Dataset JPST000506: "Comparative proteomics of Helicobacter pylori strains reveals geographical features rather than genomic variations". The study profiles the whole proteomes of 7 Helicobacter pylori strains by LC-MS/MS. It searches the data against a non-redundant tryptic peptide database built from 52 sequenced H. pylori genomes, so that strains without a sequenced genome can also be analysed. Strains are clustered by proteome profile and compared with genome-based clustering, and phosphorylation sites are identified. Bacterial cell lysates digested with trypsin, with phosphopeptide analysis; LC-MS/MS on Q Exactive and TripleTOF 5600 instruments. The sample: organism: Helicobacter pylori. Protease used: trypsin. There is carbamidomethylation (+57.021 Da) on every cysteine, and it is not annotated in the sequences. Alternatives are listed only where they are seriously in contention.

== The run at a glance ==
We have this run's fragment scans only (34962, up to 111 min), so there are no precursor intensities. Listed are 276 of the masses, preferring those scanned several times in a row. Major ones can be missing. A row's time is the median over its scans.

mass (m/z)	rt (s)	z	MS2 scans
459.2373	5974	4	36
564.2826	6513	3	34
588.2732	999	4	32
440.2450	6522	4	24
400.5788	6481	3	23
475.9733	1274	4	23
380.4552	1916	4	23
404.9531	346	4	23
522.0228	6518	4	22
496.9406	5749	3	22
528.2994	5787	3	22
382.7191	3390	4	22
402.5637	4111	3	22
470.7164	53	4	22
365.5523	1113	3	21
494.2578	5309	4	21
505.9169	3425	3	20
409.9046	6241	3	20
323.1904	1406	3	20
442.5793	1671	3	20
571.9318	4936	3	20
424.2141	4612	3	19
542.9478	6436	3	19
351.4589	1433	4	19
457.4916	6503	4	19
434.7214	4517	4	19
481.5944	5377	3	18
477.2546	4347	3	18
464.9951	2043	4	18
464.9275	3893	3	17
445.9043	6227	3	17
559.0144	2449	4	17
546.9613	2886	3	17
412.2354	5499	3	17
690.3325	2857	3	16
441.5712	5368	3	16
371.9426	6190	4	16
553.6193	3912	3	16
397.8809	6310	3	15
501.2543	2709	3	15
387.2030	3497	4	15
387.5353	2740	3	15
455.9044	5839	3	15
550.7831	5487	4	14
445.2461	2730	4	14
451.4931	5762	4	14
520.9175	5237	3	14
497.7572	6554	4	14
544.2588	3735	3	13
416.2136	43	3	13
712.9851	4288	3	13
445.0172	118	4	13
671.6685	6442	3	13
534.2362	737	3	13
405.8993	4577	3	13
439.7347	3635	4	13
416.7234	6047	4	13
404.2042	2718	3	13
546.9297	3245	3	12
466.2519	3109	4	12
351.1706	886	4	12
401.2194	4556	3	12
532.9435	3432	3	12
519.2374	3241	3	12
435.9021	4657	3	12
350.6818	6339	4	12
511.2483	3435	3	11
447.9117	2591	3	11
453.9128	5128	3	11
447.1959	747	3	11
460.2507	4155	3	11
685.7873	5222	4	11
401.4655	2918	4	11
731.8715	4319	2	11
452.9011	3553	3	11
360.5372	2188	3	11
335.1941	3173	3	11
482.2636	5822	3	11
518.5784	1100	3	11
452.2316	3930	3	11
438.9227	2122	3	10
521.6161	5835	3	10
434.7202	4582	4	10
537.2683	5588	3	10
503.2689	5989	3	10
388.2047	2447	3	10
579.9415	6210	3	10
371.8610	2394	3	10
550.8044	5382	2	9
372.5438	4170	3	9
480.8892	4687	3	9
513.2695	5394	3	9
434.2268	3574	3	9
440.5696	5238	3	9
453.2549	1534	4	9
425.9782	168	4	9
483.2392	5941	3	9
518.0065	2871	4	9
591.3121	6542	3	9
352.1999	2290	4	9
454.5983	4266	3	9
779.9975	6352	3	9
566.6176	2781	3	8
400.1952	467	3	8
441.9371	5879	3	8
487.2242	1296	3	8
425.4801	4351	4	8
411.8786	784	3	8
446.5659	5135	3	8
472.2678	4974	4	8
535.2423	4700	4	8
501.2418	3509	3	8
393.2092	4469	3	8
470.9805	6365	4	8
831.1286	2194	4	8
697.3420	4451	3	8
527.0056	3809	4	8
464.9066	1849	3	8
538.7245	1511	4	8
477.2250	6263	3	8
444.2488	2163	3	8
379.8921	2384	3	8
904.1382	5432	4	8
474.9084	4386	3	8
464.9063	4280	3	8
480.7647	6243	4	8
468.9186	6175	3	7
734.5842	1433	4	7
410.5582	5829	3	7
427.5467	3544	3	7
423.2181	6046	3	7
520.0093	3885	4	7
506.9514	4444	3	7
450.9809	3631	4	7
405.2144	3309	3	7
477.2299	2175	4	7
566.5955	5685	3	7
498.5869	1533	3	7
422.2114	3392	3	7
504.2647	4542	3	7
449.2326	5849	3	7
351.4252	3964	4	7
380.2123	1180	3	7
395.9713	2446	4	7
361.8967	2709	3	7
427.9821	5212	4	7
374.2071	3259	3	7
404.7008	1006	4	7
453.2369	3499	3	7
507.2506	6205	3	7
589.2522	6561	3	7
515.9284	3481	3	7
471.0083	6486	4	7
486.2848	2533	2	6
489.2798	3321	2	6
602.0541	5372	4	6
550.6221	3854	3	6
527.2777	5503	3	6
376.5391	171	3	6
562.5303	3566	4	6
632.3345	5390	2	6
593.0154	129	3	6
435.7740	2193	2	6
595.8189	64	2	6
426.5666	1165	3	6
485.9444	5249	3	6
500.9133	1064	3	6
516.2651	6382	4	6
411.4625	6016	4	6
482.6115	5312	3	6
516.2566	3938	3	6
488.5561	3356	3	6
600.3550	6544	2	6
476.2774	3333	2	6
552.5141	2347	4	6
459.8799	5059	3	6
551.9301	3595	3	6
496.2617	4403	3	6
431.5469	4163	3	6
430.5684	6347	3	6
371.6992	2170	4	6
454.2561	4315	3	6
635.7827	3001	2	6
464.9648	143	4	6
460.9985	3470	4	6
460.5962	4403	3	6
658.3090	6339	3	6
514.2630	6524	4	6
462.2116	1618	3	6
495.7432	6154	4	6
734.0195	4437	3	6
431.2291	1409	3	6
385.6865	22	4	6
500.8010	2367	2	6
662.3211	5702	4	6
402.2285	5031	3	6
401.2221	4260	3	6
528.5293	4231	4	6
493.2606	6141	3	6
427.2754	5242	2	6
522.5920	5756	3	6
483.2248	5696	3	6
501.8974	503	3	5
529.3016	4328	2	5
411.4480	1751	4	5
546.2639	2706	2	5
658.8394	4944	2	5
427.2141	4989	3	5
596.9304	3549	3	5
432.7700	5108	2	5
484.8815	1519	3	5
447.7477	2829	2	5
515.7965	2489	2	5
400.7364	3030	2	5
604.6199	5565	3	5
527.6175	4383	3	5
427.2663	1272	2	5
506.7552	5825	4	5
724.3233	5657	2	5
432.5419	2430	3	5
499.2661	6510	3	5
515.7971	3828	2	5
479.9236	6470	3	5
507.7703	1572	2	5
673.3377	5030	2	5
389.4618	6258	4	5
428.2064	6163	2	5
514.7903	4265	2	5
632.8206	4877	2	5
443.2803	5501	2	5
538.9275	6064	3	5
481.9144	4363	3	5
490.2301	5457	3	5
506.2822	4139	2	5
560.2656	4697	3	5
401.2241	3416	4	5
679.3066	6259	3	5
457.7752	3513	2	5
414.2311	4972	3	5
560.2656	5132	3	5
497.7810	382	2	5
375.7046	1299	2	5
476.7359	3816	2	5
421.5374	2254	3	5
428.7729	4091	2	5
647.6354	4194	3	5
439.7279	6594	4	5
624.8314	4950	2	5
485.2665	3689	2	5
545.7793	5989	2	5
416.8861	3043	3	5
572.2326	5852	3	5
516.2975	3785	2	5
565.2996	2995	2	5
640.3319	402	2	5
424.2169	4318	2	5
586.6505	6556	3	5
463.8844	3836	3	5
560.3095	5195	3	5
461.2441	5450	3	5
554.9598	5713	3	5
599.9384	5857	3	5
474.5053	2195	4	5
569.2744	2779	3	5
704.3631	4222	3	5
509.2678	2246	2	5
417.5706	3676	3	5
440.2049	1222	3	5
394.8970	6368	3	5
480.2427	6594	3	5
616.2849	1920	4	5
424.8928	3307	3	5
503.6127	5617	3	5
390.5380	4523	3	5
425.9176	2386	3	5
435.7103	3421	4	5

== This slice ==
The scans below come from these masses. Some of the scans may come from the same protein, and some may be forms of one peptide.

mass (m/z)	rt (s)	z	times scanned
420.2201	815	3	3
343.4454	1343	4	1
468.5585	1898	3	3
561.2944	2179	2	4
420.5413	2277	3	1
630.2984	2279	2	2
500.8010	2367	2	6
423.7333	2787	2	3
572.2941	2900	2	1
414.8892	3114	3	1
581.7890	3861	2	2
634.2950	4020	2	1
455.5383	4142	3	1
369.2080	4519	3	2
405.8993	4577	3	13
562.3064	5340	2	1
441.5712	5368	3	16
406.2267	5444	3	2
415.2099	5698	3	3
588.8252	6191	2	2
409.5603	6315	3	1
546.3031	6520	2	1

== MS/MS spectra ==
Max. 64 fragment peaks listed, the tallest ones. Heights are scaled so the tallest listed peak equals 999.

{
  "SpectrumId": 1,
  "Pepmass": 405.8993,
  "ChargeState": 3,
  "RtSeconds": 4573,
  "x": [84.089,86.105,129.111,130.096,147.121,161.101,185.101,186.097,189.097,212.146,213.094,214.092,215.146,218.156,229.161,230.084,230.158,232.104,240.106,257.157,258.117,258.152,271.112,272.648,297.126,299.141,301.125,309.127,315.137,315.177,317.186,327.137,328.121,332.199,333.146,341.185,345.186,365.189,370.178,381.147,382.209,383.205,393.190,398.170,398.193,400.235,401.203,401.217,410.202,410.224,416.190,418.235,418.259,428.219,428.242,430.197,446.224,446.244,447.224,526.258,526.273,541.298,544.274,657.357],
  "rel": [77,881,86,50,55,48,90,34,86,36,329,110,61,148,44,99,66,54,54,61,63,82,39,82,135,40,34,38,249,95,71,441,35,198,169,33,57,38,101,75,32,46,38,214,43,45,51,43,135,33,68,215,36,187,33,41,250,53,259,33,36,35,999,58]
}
Sequence: TSSGIIIPDNAK
Confidence: high
Not ruled out: none found
Fragment annotation: y3 = 332.199; y4 = 447.224; y5 = 544.274; y6 = 657.357; b4 = 333.146; b5 = 446.224; y4-NH3 = 430.197; y5-H2O = 526.258; b4-H2O = 315.137; b5-H2O = 428.219; b6-H2O = 541.298; a5 = 418.235; int(PDNA) = 398.170

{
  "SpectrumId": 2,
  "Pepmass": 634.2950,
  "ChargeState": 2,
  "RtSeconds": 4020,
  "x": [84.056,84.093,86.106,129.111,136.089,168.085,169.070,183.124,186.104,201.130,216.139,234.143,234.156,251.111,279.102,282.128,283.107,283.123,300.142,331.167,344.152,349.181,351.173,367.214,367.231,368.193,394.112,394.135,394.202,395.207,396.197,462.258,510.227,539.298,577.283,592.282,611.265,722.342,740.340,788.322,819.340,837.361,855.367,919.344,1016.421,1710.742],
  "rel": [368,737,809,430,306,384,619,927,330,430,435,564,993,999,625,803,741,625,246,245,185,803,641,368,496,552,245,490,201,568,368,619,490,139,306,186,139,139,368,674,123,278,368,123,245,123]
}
Sequence: QGNIDYDLDSK
Confidence: high
Not ruled out: none found
Fragment annotation: y2 = 234.143; y4 = 462.258; y5 = 577.283; y6 = 740.340; y7 = 855.367; y6-H2O = 722.342; y7-H2O = 837.361; b3-NH3 = 283.107; b4-H2O = 395.207; b5-H2O = 510.227; b7-H2O = 788.322; b9-H2O = 1016.421

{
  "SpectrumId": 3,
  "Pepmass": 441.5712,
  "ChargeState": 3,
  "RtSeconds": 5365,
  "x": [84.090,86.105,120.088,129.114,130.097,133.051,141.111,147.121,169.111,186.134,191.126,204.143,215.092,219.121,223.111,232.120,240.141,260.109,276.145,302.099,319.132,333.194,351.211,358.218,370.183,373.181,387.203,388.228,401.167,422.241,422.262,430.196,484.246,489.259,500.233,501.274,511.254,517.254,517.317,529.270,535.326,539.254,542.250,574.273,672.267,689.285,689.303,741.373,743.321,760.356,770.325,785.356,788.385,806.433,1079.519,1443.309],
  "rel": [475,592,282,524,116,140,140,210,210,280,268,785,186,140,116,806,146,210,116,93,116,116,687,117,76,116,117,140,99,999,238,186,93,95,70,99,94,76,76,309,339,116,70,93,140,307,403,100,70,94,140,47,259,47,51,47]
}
Sequence: CVKEGDVIAFGK
Confidence: high
Not ruled out: none found
Fragment annotation: y4 = 422.241; y5 = 535.326; y8 = 806.433; b2 = 260.109; b4 = 517.254; b5 = 574.273; b6 = 689.285; y3-H2O = 333.194; b3-H2O = 370.183; b6-NH3 = 672.267

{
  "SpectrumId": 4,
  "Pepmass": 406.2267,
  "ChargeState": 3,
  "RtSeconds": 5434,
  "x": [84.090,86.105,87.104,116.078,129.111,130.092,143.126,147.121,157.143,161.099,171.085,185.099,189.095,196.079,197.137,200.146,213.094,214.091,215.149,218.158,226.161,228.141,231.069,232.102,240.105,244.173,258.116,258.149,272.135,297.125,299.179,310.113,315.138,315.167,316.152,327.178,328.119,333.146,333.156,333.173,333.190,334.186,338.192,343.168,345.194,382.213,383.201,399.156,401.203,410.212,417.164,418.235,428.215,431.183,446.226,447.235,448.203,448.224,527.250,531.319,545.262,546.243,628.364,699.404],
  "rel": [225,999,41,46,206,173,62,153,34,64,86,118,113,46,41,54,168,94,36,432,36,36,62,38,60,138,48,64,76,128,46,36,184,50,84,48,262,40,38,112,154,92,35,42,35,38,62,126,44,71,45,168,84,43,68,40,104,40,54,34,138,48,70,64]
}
Sequence: unassigned

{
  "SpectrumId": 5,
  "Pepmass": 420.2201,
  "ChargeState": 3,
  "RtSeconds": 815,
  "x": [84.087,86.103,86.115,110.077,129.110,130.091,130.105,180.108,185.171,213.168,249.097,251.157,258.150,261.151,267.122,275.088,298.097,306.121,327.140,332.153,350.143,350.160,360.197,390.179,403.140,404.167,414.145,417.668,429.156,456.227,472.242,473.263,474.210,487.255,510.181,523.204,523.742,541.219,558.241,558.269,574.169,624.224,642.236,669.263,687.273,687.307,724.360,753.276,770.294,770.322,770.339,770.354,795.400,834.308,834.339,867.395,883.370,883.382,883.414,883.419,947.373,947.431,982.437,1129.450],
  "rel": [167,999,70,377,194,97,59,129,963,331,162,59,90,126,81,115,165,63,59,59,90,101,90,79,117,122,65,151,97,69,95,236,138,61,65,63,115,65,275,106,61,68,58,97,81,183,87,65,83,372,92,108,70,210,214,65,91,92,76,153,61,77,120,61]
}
Sequence: VIVIM(ox)EHCNK
Confidence: fairly high
Not ruled out: none found
Fragment annotation: y2 = 261.151; y4 = 558.241; y6 = 834.308; y6++ = 417.668; y7++ = 474.210; y8++ = 523.742; y3-NH3 = 404.167; y4-NH3 = 541.219; y6-CH4SO = 770.322

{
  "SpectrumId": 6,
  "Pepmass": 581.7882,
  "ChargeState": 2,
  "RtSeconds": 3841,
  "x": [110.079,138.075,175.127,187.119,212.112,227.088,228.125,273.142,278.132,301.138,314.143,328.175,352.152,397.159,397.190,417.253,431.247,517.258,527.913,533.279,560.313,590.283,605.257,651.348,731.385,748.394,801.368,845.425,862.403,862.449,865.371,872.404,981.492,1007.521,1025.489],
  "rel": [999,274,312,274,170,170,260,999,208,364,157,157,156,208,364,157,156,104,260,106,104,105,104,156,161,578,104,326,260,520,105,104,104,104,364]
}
Sequence: HYNPTFIDR
Confidence: high
Not ruled out: none found
Fragment annotation: y5 = 651.348; y6 = 748.394; y7 = 862.449; y8 = 1025.489; y4-NH3 = 533.279; y6-NH3 = 731.385; y7-NH3 = 845.425; b3-H2O = 397.159

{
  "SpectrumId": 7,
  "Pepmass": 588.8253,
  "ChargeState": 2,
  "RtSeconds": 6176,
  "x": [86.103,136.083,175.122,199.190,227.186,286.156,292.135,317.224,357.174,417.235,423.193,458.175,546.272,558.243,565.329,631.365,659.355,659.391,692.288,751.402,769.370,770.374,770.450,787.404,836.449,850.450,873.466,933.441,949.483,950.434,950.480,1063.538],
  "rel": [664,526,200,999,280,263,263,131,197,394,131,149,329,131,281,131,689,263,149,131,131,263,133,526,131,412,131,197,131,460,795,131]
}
Sequence: LIYQLENQR
Confidence: high
Not ruled out: none found
Fragment annotation: y1 = 175.122; y4 = 546.272; y5 = 659.355; y6 = 787.404; y7 = 950.480; y8 = 1063.538; y2-NH3 = 286.156; y6-NH3 = 770.374; y7-NH3 = 933.441

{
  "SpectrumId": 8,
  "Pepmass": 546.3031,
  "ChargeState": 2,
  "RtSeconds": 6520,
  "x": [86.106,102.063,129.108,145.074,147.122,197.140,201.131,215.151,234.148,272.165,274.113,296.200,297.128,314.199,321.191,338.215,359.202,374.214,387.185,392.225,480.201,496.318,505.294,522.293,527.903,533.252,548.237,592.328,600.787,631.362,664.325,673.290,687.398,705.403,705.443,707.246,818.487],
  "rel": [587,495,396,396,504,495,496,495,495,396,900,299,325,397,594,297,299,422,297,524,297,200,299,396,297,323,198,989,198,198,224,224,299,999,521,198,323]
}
Sequence: SGEILSLASSK
Confidence: high
Not ruled out: none found
Fragment annotation: y2 = 234.148; y5 = 505.294; y6 = 592.328; y7 = 705.403; y8 = 818.487; b4 = 387.185; y7-H2O = 687.398

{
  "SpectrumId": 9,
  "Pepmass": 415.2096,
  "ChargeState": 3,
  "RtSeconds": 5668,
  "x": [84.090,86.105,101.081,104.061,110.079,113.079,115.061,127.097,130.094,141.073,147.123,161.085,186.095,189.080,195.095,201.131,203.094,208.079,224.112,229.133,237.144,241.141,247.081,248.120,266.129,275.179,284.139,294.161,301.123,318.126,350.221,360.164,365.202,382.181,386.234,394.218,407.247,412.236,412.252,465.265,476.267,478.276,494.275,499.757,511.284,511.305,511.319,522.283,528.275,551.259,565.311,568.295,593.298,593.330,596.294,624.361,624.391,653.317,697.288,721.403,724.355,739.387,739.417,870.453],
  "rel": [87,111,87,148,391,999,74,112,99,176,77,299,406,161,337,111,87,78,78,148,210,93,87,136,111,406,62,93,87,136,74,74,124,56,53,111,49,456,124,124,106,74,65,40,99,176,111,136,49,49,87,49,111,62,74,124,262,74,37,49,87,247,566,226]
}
Sequence: GMGGAMDLVHGAK
Confidence: high
Not ruled out: none found
Fragment annotation: y4 = 412.236; y5 = 511.305; y6 = 624.391; y7 = 739.417; y8 = 870.453; y11++ = 528.275; y5-NH3 = 494.275; y7-H2O = 721.403

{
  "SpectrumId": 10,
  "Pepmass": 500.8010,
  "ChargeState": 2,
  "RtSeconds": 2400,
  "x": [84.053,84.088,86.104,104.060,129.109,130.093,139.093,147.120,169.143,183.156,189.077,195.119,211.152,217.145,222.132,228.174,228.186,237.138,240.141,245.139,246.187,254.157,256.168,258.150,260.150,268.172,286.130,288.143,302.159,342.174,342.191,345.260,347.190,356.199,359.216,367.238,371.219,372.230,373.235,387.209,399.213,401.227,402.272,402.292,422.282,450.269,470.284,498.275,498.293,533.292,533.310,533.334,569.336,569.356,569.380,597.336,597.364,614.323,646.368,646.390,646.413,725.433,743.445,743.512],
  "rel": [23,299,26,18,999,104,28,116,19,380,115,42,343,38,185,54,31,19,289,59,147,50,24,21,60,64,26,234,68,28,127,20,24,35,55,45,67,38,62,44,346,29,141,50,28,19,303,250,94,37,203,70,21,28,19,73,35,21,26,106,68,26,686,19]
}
Sequence: EKPLMGVVK
Confidence: high
Not ruled out: none found
Fragment annotation: y4 = 402.272; y5 = 533.310; y6 = 646.390; y7 = 743.445; y7++ = 372.230; b4-H2O = 450.269

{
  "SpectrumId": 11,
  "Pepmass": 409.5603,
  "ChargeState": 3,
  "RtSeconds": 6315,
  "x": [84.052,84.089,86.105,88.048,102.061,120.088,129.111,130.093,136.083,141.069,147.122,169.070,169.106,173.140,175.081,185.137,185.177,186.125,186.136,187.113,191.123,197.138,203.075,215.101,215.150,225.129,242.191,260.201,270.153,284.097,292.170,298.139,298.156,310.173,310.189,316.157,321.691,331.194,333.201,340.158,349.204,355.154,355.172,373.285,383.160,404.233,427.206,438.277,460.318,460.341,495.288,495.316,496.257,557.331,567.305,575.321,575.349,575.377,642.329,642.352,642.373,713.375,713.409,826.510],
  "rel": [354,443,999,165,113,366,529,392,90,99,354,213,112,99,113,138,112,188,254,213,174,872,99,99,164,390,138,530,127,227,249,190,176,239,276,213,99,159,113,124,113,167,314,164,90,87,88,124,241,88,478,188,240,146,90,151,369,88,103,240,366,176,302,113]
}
Sequence: EGDVIAFGKYK
Confidence: fairly high
Not ruled out: none found
Fragment annotation: y2 = 310.173; y3 = 438.277; y4 = 495.288; y5 = 642.352; y6 = 713.409; b4-H2O = 383.160

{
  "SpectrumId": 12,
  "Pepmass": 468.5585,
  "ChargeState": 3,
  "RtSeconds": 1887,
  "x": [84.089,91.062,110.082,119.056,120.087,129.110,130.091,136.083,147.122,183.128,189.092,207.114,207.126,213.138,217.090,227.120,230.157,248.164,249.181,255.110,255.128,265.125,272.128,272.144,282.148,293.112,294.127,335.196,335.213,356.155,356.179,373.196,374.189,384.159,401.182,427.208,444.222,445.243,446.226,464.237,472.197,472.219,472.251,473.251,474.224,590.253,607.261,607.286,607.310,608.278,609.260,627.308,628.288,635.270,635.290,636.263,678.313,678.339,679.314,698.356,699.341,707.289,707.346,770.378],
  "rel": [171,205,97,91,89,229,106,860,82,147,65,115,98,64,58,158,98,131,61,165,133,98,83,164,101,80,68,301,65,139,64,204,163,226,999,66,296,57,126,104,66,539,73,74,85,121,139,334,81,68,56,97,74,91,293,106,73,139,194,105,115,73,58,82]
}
Sequence: RDEAYAAYESTK
Confidence: high
Not ruled out: none found
Fragment annotation: y2 = 248.164; y3 = 335.196; y4 = 464.237; y5 = 627.308; y6 = 698.356; b2 = 272.144; b3 = 401.182; b4 = 472.219; b5 = 635.290; y4-H2O = 446.226; b2-NH3 = 255.110; b3-NH3 = 384.159; a4 = 444.222; a5 = 607.286

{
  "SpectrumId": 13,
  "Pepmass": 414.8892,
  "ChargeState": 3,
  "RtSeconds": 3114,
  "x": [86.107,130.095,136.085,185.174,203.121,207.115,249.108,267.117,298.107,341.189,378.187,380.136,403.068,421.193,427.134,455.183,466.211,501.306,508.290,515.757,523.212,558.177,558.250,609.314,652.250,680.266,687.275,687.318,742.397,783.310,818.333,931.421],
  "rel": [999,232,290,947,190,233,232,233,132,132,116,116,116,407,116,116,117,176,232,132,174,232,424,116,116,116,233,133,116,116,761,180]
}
Against scan 5, this peptide measures about 15.99 Da lighter. The peaks in common include that scan's y4. Shifted by that mass, divided by the ion's charge: that scan's y6 to 818.333, y7++ to 466.211, y8++ to 515.757.
Sequence: VIVIMEHCNK
Confidence: high
Not ruled out: none found
Fragment annotation: y3 = 421.193; y4 = 558.250; y6 = 818.333; y7 = 931.421; y7++ = 466.211; y8++ = 515.757

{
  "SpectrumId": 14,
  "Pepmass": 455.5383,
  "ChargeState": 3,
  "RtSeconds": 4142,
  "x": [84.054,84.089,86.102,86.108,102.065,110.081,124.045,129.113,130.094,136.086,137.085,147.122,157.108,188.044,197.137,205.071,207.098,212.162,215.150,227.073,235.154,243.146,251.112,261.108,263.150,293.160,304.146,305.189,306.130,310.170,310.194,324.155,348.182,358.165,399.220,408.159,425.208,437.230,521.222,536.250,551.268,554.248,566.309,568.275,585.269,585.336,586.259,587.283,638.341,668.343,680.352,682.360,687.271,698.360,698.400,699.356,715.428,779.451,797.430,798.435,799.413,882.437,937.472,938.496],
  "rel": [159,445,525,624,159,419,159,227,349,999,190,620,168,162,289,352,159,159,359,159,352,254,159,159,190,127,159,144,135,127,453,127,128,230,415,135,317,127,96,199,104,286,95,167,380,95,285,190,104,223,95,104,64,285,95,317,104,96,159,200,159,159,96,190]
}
Sequence: MEFCVLFGGASF
Confidence: low
Not ruled out: none found
Fragment annotation: y3 = 324.155; y6 = 585.269; y7 = 698.360; y8 = 797.430; b3 = 408.159; y7-H2O = 680.352

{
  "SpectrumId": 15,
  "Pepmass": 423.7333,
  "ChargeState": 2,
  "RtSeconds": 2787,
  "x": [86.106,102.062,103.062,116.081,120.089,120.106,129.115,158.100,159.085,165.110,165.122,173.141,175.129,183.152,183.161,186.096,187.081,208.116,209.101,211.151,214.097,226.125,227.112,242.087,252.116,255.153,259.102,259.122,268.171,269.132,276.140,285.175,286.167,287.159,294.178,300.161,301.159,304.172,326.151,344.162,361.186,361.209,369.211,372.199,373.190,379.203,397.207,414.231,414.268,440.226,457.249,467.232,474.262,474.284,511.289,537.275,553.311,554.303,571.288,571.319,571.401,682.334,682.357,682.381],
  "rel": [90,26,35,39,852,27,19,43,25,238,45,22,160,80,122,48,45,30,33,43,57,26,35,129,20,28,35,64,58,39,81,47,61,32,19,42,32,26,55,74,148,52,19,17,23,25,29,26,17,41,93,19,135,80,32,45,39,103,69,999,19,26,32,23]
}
Sequence: FQPLGER
Confidence: medium
Not ruled out: none found
Fragment annotation: y3 = 361.186; y5 = 571.319; y5++ = 286.167; b2 = 276.140; b3 = 373.190; y3-NH3 = 344.162; y4-NH3 = 457.249; y5-H2O = 553.311; y5-NH3 = 554.303; y6-NH3 = 682.357; Imm-R = 129.115

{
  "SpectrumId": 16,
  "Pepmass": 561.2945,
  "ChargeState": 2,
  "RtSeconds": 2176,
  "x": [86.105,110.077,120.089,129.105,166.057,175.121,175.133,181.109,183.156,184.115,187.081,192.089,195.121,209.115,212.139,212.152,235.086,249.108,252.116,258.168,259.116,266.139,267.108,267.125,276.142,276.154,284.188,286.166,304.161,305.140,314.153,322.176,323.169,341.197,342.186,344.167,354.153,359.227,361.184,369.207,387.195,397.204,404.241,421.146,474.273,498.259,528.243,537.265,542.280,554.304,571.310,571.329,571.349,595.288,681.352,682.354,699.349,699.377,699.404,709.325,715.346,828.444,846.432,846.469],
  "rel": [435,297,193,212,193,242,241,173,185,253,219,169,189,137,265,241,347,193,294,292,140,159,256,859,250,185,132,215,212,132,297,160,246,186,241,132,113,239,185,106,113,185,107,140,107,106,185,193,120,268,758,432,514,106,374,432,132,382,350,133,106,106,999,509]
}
Sequence: M(ox)KFQPLGER
Confidence: high
Not ruled out: none found
Fragment annotation: y1 = 175.121; y2 = 304.161; y3 = 361.184; y4 = 474.273; y5 = 571.329; y5++ = 286.166; y6 = 699.377; y7 = 846.432; b2 = 276.142; y5-NH3 = 554.304; y6-NH3 = 682.354; y6-H2O++ = 341.197; y7-H2O = 828.444; b2-CH4SO = 212.139; b2-NH3 = 259.116

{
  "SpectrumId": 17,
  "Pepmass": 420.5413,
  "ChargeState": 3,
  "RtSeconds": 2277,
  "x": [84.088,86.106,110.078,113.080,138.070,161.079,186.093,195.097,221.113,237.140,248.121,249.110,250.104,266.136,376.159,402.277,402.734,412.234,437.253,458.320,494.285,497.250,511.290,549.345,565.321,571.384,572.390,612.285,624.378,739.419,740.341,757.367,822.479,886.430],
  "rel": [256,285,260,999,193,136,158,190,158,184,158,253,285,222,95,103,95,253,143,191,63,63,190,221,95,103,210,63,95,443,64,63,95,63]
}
Against scan 9, the neutral mass is about 16.00 Da heavier. The peaks in common include scan 9's y4, y6 and y7. Shifted by that mass: that scan's y8 to 886.430.
Sequence: GMGGAM(ox)DLVHGAK
Confidence: medium
Not ruled out: GM(ox)GGAMDLVHGAK, very low
The peaks do not settle the modification site.
Fragment annotation (best match): y4 = 412.234; y5 = 511.290; y6 = 624.378; y7 = 739.419; y8 = 886.430

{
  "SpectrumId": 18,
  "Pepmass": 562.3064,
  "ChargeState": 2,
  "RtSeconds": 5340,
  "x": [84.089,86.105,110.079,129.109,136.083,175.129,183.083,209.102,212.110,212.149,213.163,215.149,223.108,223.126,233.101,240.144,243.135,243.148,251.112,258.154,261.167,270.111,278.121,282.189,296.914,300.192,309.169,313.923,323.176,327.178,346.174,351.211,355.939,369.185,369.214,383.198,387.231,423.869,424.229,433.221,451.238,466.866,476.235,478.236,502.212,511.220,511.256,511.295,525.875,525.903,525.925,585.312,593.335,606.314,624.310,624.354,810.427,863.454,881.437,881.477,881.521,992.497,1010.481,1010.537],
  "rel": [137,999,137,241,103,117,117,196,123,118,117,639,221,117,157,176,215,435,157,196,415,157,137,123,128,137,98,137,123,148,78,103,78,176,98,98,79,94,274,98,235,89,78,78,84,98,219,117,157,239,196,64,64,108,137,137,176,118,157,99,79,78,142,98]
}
Sequence: IEASVLSYNK
Confidence: fairly high
Not ruled out: none found
Fragment annotation: y4 = 511.256; y8 = 881.477; b2 = 243.135; b8 = 863.454; y2-H2O = 243.148; b4-H2O = 383.198

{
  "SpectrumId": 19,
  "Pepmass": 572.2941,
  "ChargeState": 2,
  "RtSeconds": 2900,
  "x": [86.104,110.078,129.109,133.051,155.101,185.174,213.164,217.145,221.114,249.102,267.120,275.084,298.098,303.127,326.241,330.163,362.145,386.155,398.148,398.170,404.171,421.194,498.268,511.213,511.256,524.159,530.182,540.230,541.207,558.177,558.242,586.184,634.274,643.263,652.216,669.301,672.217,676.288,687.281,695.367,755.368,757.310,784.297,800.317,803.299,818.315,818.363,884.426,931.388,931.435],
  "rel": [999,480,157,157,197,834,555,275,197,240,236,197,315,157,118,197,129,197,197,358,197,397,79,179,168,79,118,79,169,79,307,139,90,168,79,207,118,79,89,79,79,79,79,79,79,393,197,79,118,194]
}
Sequence: IVIMEHCNK
Confidence: medium
Not ruled out: none found
Fragment annotation: y4 = 558.242; y5 = 687.281; y6 = 818.315; b3 = 326.241; y4-H2O = 540.230; y4-NH3 = 541.207; y6-H2O = 800.317

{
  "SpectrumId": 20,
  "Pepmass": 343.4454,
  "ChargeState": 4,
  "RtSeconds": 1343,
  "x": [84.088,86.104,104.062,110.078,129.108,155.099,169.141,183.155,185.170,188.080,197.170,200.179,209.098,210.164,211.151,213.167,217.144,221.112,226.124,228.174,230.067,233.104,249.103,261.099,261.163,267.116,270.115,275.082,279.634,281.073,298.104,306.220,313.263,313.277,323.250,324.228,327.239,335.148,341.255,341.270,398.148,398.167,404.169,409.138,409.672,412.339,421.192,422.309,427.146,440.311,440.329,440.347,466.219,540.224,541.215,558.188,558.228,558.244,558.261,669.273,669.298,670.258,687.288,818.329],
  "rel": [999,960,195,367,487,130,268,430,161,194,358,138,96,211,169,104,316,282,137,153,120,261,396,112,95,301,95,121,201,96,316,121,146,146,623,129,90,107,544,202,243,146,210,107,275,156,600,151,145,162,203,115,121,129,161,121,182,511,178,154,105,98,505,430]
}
Against scan 13, the neutral mass is about 128.11 Da heavier. The peaks in common include scan 13's y3, y4, y6 and y7++.
Sequence: KVIVIMEHCNK
Confidence: high
Not ruled out: none found
Fragment annotation: y3 = 421.192; y4 = 558.244; y4++ = 279.634; y5 = 687.288; y6 = 818.329; y6++ = 409.672; y7++ = 466.219; b2 = 228.174; b3 = 341.255; b4 = 440.329; y3-NH3 = 404.169; y4-NH3 = 541.215; y5-H2O = 669.273; y5-NH3 = 670.258; y5-H2O++ = 335.148; b2-H2O = 210.164; b3-H2O = 323.250; b3-NH3 = 324.228; b4-H2O = 422.309; a2 = 200.179; a3 = 313.263; int(MEHC) = 558.188

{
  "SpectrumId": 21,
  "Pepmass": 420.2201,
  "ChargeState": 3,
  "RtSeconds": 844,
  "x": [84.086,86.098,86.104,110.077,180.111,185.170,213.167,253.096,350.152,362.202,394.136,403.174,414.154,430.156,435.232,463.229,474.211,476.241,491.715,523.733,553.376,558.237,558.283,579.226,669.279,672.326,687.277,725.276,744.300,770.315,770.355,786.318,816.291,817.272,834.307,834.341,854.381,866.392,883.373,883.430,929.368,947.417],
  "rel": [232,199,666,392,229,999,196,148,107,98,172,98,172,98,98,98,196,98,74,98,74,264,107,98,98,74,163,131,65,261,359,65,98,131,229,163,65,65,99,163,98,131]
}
The same precursor as scan 5 and at about the same time. Shared peaks include that scan's y4, y6 and y8++.
Sequence: VIVIM(ox)EHCNK
Confidence: high
Not ruled out: none found
Fragment annotation: y4 = 558.237; y5 = 687.277; y6 = 834.307; y8++ = 523.733; y6-CH4SO = 770.315; y6-H2O = 816.291; y6-NH3 = 817.272

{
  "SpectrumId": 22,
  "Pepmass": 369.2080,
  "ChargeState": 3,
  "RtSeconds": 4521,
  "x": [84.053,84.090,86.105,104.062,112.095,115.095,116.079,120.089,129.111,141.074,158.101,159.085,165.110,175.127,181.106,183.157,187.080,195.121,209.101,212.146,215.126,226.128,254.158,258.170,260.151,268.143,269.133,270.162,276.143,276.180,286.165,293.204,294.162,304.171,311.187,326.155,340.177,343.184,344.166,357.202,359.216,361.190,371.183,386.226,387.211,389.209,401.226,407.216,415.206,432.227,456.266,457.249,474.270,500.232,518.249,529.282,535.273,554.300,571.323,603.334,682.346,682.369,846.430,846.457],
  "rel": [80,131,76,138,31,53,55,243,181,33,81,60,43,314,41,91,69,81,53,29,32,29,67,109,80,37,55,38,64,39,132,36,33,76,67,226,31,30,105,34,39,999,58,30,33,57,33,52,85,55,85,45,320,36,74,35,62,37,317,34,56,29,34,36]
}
Relative to scan 16, this peptide measures about 15.97 Da lighter. Recurring here: that scan's y3, y4, y5 and y5++.
Sequence: MKFQPLGER
Confidence: high
Not ruled out: none found
Fragment annotation: y3 = 361.190; y4 = 474.270; y5 = 571.323; y5++ = 286.165; y7 = 846.457; b3 = 407.216; b4 = 535.273; b4++ = 268.143; y3-NH3 = 344.166; y4-H2O = 456.266; y4-NH3 = 457.249; y5-NH3 = 554.300; y6-NH3 = 682.346; b3-H2O = 389.209; b4-NH3 = 518.249

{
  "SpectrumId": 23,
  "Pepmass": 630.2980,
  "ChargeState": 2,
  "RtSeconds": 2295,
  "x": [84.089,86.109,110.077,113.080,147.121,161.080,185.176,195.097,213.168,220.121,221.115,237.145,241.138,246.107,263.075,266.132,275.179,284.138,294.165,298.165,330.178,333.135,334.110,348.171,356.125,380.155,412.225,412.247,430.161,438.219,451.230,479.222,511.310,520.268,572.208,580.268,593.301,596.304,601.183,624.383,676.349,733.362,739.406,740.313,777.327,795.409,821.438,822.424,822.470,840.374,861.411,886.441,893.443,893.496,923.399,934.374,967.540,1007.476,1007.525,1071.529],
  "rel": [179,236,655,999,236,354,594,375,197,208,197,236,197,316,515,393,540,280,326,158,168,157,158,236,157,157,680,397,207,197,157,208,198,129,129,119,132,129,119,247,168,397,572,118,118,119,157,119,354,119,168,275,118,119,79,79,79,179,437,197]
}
Relative to scan 9, the neutral mass is about 15.97 Da heavier. The peaks in common include scan 9's y4, y6 and y7. Moved by the same mass: that scan's y8 to 886.441.
Sequence: GMGGAM(ox)DLVHGAK
Confidence: fairly high
Not ruled out: none found
Fragment annotation: y4 = 412.225; y6 = 624.383; y7 = 739.406; y8 = 886.441; y11 = 1071.529; y11-CH4SO = 1007.525; b7-CH4SO = 572.208

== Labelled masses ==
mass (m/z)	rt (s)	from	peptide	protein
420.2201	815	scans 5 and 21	VIVIM(ox)EHCNK	scoB
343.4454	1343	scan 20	KVIVIMEHCNK	scoB
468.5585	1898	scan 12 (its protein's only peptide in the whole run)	RDEAYAAYESTK	HP_1488 (or a close relative) (rests on one peptide)
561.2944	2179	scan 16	M(ox)KFQPLGER	groES
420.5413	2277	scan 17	GMGGAM(ox)DLVHGAK (site uncertain)	scoB
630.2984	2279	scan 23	GMGGAM(ox)DLVHGAK	scoB
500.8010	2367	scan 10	EKPLMGVVK	groES
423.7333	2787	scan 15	FQPLGER (uncertain)	groES, if the peptide is right
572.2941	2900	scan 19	IVIMEHCNK (uncertain)	scoB, if the peptide is right
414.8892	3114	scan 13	VIVIMEHCNK	scoB
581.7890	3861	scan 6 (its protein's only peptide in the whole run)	HYNPTFIDR	murC (rests on one peptide)
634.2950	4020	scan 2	QGNIDYDLDSK	Anthranilate synthase component 1 (A0AB36S0Y2)
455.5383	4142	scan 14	MEFCVLFGGASF (only a guess)	ddl, if the peptide is right
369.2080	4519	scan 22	MKFQPLGER	groES
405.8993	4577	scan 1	TSSGIIIPDNAK	groES
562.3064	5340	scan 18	IEASVLSYNK	a variant or close relative of ddl
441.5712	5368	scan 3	CVKEGDVIAFGK	groES
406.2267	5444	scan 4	not assigned	-
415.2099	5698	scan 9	GMGGAMDLVHGAK	scoB
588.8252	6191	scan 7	LIYQLENQR	Anthranilate synthase component 1 (A0AB36S0Y2)
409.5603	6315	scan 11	EGDVIAFGKYK	groES
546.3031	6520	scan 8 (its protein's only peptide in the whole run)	SGEILSLASSK	Cell division protein FstI (A0A1Q9JAI1) (rests on one peptide)

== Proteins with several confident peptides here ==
- Scans 1, 3, 10, 11, 16 and 22: 5 peptides of Co-chaperonin GroES (groES, P0A0R3). These scans cover residues 1-9, 21-41 and 53-66 of its 118 residues. Scan 15 may belong here too.
- Scans 2 and 7: 2 peptides of Anthranilate synthase component 1 (BB468_02945, A0AB36S0Y2). These scans cover residues 324-334 and 422-430 of its 500 residues.
- Scans 5, 9, 13, 17, 20, 21 and 23: 3 peptides of Succinyl-CoA:3-ketoacid coenzyme A transferase subunit B (scoB, P56007). These scans cover residues 121-144 of its 207 residues. Scan 19 may belong here too.